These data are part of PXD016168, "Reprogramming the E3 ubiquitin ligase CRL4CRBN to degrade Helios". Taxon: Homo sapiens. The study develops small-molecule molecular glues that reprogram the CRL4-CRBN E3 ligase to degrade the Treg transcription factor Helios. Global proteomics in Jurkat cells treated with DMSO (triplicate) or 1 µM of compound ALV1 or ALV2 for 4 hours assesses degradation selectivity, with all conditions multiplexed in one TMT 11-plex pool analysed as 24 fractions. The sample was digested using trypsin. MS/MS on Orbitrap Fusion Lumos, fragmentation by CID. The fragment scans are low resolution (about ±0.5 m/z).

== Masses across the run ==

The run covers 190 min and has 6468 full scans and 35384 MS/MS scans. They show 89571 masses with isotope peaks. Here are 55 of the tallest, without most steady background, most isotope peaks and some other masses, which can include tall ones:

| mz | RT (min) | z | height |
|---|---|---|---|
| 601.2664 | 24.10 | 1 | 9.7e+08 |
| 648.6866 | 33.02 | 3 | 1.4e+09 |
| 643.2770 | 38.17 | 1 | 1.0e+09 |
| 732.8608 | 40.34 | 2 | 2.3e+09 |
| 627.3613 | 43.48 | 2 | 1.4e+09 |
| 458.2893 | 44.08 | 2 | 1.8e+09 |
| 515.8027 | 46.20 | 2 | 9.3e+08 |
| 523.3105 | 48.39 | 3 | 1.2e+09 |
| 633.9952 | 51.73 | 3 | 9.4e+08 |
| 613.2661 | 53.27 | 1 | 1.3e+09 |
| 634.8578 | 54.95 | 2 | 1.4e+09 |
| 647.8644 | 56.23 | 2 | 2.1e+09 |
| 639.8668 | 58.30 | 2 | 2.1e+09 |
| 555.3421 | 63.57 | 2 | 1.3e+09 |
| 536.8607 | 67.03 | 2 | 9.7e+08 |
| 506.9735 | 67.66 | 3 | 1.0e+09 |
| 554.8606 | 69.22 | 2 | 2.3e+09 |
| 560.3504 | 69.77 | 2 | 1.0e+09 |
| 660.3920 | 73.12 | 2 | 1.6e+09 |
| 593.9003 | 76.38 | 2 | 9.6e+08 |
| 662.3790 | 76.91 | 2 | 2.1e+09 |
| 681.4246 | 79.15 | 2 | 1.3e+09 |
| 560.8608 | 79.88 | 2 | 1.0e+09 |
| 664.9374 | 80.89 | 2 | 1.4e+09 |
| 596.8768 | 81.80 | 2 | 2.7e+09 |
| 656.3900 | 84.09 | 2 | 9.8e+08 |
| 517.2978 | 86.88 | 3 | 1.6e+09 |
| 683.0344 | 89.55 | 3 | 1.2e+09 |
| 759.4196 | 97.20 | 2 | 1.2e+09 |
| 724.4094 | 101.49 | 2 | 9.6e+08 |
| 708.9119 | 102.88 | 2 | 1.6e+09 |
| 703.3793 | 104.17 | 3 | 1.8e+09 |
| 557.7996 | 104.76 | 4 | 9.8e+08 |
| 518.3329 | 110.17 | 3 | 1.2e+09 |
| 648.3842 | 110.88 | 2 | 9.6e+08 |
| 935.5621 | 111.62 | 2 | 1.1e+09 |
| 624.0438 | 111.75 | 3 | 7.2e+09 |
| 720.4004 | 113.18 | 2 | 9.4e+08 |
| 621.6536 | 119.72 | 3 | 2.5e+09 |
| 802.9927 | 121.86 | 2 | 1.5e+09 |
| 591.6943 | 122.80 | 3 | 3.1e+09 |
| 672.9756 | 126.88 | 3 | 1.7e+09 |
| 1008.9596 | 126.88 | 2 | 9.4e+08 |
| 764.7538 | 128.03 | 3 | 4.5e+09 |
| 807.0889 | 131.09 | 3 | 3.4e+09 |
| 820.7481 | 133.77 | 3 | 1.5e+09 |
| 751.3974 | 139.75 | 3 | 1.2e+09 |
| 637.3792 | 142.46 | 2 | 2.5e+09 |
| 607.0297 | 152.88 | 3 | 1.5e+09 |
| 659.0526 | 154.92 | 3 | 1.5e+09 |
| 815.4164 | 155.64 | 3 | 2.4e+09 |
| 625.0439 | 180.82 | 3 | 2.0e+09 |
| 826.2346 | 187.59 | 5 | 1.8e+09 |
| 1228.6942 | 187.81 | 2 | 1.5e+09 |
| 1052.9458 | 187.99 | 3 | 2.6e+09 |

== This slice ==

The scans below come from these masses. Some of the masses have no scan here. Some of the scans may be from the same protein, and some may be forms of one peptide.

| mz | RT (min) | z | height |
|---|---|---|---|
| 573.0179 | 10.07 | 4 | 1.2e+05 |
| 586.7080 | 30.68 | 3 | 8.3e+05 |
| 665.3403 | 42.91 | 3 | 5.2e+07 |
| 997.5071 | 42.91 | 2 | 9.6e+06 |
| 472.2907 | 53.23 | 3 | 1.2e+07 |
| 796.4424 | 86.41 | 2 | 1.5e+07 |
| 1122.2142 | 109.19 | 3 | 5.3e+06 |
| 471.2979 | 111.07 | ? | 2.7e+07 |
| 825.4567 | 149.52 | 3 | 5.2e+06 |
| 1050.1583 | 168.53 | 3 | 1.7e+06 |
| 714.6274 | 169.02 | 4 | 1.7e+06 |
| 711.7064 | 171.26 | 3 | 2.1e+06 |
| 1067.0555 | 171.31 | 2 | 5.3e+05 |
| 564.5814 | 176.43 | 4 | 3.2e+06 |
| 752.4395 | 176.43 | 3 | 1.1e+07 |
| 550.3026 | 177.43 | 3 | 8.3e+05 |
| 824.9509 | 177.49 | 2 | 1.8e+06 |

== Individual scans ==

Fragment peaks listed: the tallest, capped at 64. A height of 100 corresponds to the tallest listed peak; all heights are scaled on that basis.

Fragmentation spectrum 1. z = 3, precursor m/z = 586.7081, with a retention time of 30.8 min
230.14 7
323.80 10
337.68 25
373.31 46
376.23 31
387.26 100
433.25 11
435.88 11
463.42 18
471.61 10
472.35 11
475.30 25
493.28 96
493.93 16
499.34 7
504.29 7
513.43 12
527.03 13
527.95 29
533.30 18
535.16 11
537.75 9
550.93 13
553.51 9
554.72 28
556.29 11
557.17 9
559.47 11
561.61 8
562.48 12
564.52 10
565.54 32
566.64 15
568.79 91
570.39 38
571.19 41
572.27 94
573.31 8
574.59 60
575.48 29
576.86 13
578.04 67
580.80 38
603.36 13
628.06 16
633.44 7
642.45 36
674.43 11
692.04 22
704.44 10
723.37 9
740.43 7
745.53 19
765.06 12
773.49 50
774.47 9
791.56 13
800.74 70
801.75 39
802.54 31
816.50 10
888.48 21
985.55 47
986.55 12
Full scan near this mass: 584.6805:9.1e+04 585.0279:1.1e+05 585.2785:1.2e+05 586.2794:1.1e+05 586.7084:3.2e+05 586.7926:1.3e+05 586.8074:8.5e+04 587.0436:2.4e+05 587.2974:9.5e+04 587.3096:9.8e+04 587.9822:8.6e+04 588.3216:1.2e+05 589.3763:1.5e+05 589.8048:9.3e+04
Identified fragments:
387.26	b3^2
493.28	y7^2
773.49	b3
985.55	y7
580.80	precursor-18^3
642.45	b8^2
376.23	y1
527.95	b6^2
475.30	y2
337.68	b2^2
692.04	b9^2
888.48	y6
745.53	a3
603.36	y3
791.56	y5
986.55	y7 13C
435.88	b4^2 or y6-18^2
674.43	b2
704.44	y4
774.47	b3 13C
633.44	b8-18^2
Match: [+229.1629]-SK[+229.1629]VPPSTQVK[+229.1629], near certain, 99%
Protein: Craniofacial development protein 1 (CFDP1, Q9UEE9)

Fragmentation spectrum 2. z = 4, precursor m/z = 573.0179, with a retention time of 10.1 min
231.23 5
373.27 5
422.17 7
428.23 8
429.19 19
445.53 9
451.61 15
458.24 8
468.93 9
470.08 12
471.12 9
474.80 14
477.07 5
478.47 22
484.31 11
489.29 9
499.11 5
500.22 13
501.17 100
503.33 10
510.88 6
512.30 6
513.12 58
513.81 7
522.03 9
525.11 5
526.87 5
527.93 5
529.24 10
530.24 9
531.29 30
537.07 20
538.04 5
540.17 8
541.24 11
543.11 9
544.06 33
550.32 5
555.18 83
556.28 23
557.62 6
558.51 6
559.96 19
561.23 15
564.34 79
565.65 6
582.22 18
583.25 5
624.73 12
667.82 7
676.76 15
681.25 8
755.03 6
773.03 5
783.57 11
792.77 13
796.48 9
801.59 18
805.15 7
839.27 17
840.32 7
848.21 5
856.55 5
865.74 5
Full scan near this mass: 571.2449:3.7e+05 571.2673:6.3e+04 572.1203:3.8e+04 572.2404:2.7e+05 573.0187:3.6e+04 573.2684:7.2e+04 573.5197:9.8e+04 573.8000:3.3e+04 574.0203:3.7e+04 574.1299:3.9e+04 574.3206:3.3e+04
Identified fragments:
555.18	b9-18^2
564.34	b9^2
513.12	y9^2
537.07	b14^3
801.59	y15^2
582.22	y4
839.27	y7
676.76	b11^2 or b17^3
489.29	b2
681.25	y5
840.32	y7 13C
773.03	y14^2
583.25	y4 13C
Match: [+229.1629]-C[+57.0215]VAQGSGHTHSVGTVC[+57.0215]C[+57.0215]SR, near certain, 99%
Protein: Transducin beta-like protein 3 (TBL3, Q12788)

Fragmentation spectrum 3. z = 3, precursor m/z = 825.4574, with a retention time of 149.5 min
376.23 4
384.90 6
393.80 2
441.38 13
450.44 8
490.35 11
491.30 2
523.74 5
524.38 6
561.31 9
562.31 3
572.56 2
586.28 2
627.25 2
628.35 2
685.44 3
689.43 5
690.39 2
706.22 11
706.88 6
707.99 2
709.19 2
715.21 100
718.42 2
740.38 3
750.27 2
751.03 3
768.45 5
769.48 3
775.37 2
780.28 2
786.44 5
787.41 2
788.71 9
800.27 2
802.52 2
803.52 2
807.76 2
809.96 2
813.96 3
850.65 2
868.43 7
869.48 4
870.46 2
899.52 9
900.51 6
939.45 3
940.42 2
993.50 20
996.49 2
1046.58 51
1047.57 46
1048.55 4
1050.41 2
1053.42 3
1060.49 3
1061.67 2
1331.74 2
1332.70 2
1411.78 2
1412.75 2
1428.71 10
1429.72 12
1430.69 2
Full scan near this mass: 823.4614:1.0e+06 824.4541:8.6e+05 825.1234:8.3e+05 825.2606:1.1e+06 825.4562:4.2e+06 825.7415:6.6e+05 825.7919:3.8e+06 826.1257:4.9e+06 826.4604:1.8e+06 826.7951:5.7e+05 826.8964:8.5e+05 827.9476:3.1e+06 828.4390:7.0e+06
Identified fragments:
715.21	y11^2
1046.58	b8
993.50	b17^2
441.38	b7-18^2
706.22	y11-18^2 or y11-17^2
490.35	y2
1428.71	y11
899.52	b7
788.71	y12^2
561.31	y3
900.51	b7 13C
768.45	b6-18
689.43	y4
786.44	b6
376.23	y1
769.48	b6-18 13C
685.44	b5
562.31	y3 13C
1060.49	y7
491.30	y2 13C
802.52	y5
690.39	y4 13C
586.28	b4
572.56	b9^2
1331.74	y10
787.41	b6 13C
1332.70	y10 13C
1061.67	y7 13C
Match: [+229.1629]-ATPSVTLFPPSSEELQANK[+229.1629], near certain, 99%
Protein: Immunoglobulin lambda-like polypeptide 1 (IGLL1, P15814)

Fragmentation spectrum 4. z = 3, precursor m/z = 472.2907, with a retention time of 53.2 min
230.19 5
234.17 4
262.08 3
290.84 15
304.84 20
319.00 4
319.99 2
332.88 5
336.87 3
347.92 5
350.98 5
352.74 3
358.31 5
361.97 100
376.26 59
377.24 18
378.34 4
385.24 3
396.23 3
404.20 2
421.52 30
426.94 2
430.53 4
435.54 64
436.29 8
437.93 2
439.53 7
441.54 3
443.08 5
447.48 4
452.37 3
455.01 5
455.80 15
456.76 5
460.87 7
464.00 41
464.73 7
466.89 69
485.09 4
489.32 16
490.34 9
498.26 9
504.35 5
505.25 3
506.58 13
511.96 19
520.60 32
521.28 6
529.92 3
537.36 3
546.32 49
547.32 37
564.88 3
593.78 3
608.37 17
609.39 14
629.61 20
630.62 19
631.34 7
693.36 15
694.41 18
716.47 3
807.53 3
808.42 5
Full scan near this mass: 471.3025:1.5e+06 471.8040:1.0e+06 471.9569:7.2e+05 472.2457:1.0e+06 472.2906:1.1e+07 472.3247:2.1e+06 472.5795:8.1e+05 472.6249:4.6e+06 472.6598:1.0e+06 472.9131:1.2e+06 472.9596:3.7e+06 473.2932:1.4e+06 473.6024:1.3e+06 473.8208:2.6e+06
Identified fragments:
361.97	b4^2
435.54	b5^2
376.26	y1
546.32	y3
464.00	b6^2
520.60	b7^2
304.84	b3^2
377.24	y1 13C
608.37	b3
489.32	y2
693.36	y4
807.53	y5
404.20	y5^2
Match: [+229.1629]-QLHNFGIK[+229.1629], near certain, 98%
Protein: Lysine-specific histone demethylase 2 (KDM1B, Q8NB78)

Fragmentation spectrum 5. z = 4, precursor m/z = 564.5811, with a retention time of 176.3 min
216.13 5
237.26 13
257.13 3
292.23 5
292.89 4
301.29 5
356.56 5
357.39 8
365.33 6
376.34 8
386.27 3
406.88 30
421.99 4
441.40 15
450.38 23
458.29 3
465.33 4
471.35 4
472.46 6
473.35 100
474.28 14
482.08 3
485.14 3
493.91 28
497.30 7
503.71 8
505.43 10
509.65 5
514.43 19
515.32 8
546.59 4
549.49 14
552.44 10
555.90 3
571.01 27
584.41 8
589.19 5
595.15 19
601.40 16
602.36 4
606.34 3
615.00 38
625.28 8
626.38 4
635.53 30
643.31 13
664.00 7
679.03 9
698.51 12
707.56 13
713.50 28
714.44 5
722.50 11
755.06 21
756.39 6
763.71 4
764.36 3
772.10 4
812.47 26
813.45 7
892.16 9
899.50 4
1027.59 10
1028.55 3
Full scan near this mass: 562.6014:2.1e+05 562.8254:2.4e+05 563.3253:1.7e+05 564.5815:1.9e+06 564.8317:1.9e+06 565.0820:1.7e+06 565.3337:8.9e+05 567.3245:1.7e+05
Identified fragments:
473.35	y2
615.00	y9^2
635.53	b9^2
406.88	b5^2
713.50	b4 or y11-18^2
493.91	y7^2
571.01	b8^2
812.47	b5
450.38	b6^2
755.06	b12-18^2
514.43	b7^2
601.40	y3
474.28	y2 13C
549.49	y8-18^2
237.26	y2^2
707.56	b11^2
698.51	b11-18^2
722.50	y11^2
1027.59	b7
679.03	y10^2
892.16	b14^2
357.39	b4^2
376.34	y1
664.00	b10^2
813.45	b5 13C
365.33	y4^2
301.29	y3^2
465.33	y6^2
602.36	y3 13C
899.50	b6
772.10	y12^2
471.35	b2
1028.55	b7 13C
Match: [+229.1629]-LQLEVSQLEGSLQQPK[+229.1629], near certain, 99%
Protein: Nonsense-mediated mRNA decay factor SMG5 (SMG5, Q9UPR3)

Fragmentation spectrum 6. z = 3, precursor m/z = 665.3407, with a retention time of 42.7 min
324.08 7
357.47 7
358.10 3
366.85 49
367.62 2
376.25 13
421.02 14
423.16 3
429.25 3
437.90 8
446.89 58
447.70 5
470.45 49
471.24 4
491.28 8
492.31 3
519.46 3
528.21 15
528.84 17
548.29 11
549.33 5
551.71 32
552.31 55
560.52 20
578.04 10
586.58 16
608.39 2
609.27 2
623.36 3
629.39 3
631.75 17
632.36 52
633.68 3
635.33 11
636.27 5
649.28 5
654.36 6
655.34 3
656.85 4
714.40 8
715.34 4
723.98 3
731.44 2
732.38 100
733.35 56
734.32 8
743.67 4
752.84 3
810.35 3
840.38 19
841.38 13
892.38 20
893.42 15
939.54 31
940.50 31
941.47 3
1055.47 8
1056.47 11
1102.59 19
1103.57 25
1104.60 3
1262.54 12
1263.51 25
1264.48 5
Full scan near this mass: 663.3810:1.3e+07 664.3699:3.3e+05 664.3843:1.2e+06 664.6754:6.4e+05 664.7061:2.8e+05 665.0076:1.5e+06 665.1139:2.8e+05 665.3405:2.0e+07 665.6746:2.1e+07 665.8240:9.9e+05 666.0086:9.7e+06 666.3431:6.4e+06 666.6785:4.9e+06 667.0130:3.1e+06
Identified fragments:
732.38	y5
446.89	y6^2
733.35	y5 13C
470.45	b8^2
366.85	y5^2
551.71	b9^2
939.54	b8
892.38	y6
1102.59	b9
840.38	b7
631.75	b10^2
528.21	y7^2
893.42	y6 13C
421.02	b7^2
376.25	y1
1262.54	b10
548.29	y3
635.33	y4
578.04	y8^2
1055.47	y7
714.40	y5-18
491.28	y2
654.36	b5
549.33	y3 13C
723.98	b12^2
429.25	b2
492.31	y2 13C
655.34	b5 13C
Match: [+229.1629]-AQGPAGEVYC[+57.0215]PSGDK[+229.1629], near certain, 99%
Protein: Interferon regulatory factor 2-binding protein 1 (IRF2BP1, Q8IU81)

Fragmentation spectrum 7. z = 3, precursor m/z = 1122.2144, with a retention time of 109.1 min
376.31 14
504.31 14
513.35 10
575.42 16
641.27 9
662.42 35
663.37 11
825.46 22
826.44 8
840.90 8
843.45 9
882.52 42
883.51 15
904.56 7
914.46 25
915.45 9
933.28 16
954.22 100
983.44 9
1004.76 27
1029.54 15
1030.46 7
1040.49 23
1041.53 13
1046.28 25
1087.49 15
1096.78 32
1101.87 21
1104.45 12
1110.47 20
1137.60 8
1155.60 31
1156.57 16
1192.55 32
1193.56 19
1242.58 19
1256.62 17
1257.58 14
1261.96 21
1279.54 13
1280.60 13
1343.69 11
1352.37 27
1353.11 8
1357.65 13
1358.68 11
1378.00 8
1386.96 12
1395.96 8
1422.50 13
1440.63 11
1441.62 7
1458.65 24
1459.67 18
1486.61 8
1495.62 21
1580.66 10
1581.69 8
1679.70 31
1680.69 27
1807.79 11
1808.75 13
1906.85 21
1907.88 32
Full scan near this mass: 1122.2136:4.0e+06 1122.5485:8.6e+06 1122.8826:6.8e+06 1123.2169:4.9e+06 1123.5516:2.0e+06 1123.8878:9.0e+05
Identified fragments:
954.22	b15^2
882.52	y6
662.42	y4
1192.55	b8
1096.78	b18-18^2
1679.70	b13
1155.60	y9
1352.37	b23^2
1004.76	b16^2
1680.69	b13 13C
914.46	b6
1458.65	y12
1040.49	y8
825.46	y5
1906.85	b15
1495.62	b26^2
1193.56	b8 13C
1459.67	y12 13C
1256.62	y10
575.42	y3
1156.57	y9 13C
883.51	y6 13C
1087.49	y19^2
1029.54	b7
376.31	y1
1257.58	y10 13C
504.31	y2
1808.75	b14 13C
1041.53	y8 13C
1280.60	b9 13C
1279.54	b9
1357.65	y11
1807.79	b14
1440.63	y12-18
1358.68	y11 13C
663.37	y4 13C
1580.66	b12
513.35	b3
915.45	b6 13C
843.45	y14^2
983.44	y7
641.27	b4
1581.69	b12 13C
1395.96	b24^2
826.44	y5 13C
1137.60	y9-18
1441.62	y12-18 13C
904.56	b14^2
1030.46	b7 13C
Match: [+229.1629]-SPVQC[+57.0215]IDYSGDEVQVTTTDGTGYSAQK[+229.1629], near certain, 99%
Protein: Lysine-specific histone demethylase 2 (KDM1B, Q8NB78)

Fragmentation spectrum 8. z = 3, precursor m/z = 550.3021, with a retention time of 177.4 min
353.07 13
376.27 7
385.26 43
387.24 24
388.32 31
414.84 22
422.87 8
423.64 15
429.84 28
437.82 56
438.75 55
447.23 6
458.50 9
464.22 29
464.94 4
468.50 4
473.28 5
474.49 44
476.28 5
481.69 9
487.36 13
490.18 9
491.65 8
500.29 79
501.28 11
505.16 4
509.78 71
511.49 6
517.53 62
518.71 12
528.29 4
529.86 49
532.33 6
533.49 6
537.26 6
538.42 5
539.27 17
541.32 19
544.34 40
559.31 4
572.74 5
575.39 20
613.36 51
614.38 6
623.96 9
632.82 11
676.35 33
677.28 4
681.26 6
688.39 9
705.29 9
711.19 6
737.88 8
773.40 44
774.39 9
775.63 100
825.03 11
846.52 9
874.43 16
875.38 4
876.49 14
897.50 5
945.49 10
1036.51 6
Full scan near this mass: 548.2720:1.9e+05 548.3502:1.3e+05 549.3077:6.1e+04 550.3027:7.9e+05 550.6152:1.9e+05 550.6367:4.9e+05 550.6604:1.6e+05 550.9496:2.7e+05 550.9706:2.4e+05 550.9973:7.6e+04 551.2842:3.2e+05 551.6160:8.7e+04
Identified fragments:
500.29	y4
509.78	b7-18^2
437.82	y7^2
613.36	y5
773.40	y6
385.26	y3
544.34	precursor-18^3
676.35	b4
429.84	b6-18^2
387.24	y6^2
575.39	b8^2
874.43	y7
876.49	b6
487.36	y8^2
632.82	b9^2
501.28	y4 13C
623.96	b9-18^2
774.39	y6 13C
737.88	b11^2
614.38	y5 13C
1036.51	b7
681.26	b10^2
476.28	b2
875.38	y7 13C
677.28	b4 13C
Match: [+229.1629]-FVAEVTC[+57.0215]LDPLR, near certain, 99%
Protein: Kelch-like protein 6 (KLHL6, Q8WZ60)

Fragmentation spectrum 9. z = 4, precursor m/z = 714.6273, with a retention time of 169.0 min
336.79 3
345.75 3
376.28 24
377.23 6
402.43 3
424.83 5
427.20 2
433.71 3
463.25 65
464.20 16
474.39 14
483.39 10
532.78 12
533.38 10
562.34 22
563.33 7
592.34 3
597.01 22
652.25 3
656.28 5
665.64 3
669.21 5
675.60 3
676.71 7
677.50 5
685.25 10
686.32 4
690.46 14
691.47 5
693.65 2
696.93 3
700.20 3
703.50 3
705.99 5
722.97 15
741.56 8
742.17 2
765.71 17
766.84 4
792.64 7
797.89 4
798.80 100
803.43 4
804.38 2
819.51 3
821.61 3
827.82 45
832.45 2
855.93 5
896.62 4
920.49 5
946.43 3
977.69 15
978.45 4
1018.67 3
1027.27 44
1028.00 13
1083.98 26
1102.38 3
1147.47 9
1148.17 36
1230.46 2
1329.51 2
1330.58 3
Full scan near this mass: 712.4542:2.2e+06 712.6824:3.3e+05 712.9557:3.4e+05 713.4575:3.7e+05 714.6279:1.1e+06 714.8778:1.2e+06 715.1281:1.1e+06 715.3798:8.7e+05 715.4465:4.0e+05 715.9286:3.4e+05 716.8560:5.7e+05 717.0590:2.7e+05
Identified fragments:
463.25	y2
1027.27	b16^2
1083.98	b17^2
376.28	y1
597.01	b9^2
562.34	y3
977.69	b15^2
690.46	y4
474.39	b7-18^2
532.78	b8^2
483.39	b7^2
1147.47	b18^2
741.56	b11^2
563.33	y3 13C
377.23	y1 13C
691.47	y4 13C
797.89	b12^2
803.43	y5
896.62	y13^2
433.71	b6^2
345.75	y4^2
832.45	y12^2
804.38	y5 13C
Match: [+229.1629]-HPSVESVVQC[+57.0215]EIDEDVIQVSK[+229.1629], near certain, 99%
Protein: Spermidine synthase (SRM, P19623)

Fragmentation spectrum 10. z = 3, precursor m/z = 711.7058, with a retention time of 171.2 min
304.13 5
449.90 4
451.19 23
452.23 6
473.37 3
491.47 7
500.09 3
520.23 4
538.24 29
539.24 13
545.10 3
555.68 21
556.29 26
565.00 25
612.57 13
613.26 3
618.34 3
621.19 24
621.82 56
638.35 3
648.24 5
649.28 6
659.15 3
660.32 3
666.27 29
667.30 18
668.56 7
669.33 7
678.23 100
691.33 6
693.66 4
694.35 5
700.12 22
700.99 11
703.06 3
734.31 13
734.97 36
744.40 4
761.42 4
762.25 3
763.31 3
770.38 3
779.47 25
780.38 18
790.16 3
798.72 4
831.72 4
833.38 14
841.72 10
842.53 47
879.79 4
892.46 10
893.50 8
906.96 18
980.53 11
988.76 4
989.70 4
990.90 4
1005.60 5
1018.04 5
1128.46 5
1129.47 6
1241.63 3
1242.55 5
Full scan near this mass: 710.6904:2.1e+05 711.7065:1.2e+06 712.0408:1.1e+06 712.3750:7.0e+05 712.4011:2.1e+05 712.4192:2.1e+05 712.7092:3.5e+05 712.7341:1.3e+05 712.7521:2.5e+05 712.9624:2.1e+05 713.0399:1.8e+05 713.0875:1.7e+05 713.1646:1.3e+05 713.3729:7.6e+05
Identified fragments:
678.23	b11^2
666.27	y5
538.24	y4
779.47	y6
565.00	b9^2
621.19	b10^2
451.19	y3
555.68	b9-18^2
906.96	b15-18^2 or b15-17^2
833.38	b14-18^2 or b14-17^2
612.57	b10-18^2
734.31	b12^2
539.24	y4 13C
892.46	y7
452.23	y3 13C
649.28	y5-17
1128.46	b9
304.13	y2
1005.60	y8
648.24	y5-18
761.42	y6-18
520.23	y4-18
1241.63	b10
770.38	b5
618.34	y10^2
Match: [+229.1629]-APEENAGTELLLQSFER, near certain, 99%
Protein: Protein-lysine N-methyltransferase EEF2KMT (EEF2KMT, Q96G04)

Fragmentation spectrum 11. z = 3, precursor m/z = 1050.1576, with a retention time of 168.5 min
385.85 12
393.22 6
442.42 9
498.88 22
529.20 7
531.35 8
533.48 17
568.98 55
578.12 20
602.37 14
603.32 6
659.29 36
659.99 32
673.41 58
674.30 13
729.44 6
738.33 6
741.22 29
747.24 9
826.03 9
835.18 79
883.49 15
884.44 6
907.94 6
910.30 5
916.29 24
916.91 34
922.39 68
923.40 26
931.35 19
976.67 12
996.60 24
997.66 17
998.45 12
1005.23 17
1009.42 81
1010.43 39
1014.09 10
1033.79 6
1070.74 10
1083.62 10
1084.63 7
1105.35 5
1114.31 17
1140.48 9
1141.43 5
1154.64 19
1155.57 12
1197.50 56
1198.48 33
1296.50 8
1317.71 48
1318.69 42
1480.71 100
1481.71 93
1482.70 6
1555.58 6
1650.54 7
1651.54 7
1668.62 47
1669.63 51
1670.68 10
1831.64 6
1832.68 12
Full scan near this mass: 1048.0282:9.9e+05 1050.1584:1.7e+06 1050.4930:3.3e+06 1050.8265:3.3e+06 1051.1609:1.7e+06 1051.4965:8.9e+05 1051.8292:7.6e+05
Identified fragments:
1480.71	b12
1481.71	b12 13C
1009.42	y9
835.18	y15^2
922.39	y8
673.41	b5
1197.50	y11
1669.63	y15 13C
1317.71	b11
1668.62	y15
1318.69	b11 13C
1010.43	y9 13C
1198.48	y11 13C
923.40	y8 13C
996.60	b8
916.29	y16^2
498.88	b8^2
578.12	y5 or b10^2
1154.64	b10
997.66	b8 13C
1114.31	b19^2
1005.23	b17^2
883.49	b7
602.37	b4
674.30	b5 13C
1155.57	b10 13C
976.67	b16^2
385.85	b6^2
1070.74	b18^2
1083.62	b9
1140.48	y10
826.03	y15-18^2
442.42	b7^2
531.35	b3
1296.50	y12
1084.63	b9 13C
884.44	b7 13C
738.33	y6
603.32	b4 13C
1831.64	y16
1033.79	y18^2
1141.43	y10 13C
Match: [+229.1629]-DSVAAPLLSAYYPDC[+57.0215]VGMSPSC[+57.0215]TSTNR, near certain, 99%
Protein: Lysine-specific histone demethylase 2 (KDM1B, Q8NB78)

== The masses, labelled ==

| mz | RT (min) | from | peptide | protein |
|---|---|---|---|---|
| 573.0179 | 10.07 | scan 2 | [+229.1629]-C[+57.0215]VAQGSGHTHSVGTVC[+57.0215]C[+57.0215]SR | TBL3 |
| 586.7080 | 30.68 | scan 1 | [+229.1629]-SK[+229.1629]VPPSTQVK[+229.1629] | CFDP1 |
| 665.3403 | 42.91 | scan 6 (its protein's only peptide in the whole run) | [+229.1629]-AQGPAGEVYC[+57.0215]PSGDK[+229.1629] | IRF2BP1 (rests on one peptide) |
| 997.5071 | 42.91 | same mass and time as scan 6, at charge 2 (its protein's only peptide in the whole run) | [+229.1629]-AQGPAGEVYC[+57.0215]PSGDK[+229.1629] | IRF2BP1 (rests on one peptide) |
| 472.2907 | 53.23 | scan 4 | [+229.1629]-QLHNFGIK[+229.1629] | KDM1B |
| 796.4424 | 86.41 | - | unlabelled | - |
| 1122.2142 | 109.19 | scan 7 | [+229.1629]-SPVQC[+57.0215]IDYSGDEVQVTTTDGTGYSAQK[+229.1629] | KDM1B |
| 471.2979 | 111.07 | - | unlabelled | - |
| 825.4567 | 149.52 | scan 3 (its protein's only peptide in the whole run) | [+229.1629]-ATPSVTLFPPSSEELQANK[+229.1629] | IGLL1 (rests on one peptide) |
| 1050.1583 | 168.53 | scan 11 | [+229.1629]-DSVAAPLLSAYYPDC[+57.0215]VGMSPSC[+57.0215]TSTNR | KDM1B |
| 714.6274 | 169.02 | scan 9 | [+229.1629]-HPSVESVVQC[+57.0215]EIDEDVIQVSK[+229.1629] | SRM |
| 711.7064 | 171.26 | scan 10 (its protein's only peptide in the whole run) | [+229.1629]-APEENAGTELLLQSFER | EEF2KMT (rests on one peptide) |
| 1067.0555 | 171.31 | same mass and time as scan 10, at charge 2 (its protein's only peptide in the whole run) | [+229.1629]-APEENAGTELLLQSFER | EEF2KMT (rests on one peptide) |
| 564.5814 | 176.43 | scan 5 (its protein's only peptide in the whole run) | [+229.1629]-LQLEVSQLEGSLQQPK[+229.1629] | SMG5 (rests on one peptide) |
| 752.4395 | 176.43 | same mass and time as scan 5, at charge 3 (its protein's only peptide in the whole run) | [+229.1629]-LQLEVSQLEGSLQQPK[+229.1629] | SMG5 (rests on one peptide) |
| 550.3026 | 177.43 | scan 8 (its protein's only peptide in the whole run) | [+229.1629]-FVAEVTC[+57.0215]LDPLR | KLHL6 (rests on one peptide) |
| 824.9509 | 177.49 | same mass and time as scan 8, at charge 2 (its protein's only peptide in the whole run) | [+229.1629]-FVAEVTC[+57.0215]LDPLR | KLHL6 (rests on one peptide) |

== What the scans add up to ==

- Scans 4, 7 and 11: 3 peptides of Lysine-specific histone demethylase 2 (KDM1B, Q8NB78). These scans cover residues 213-239, 400-407 and 596-622 of its 822 residues.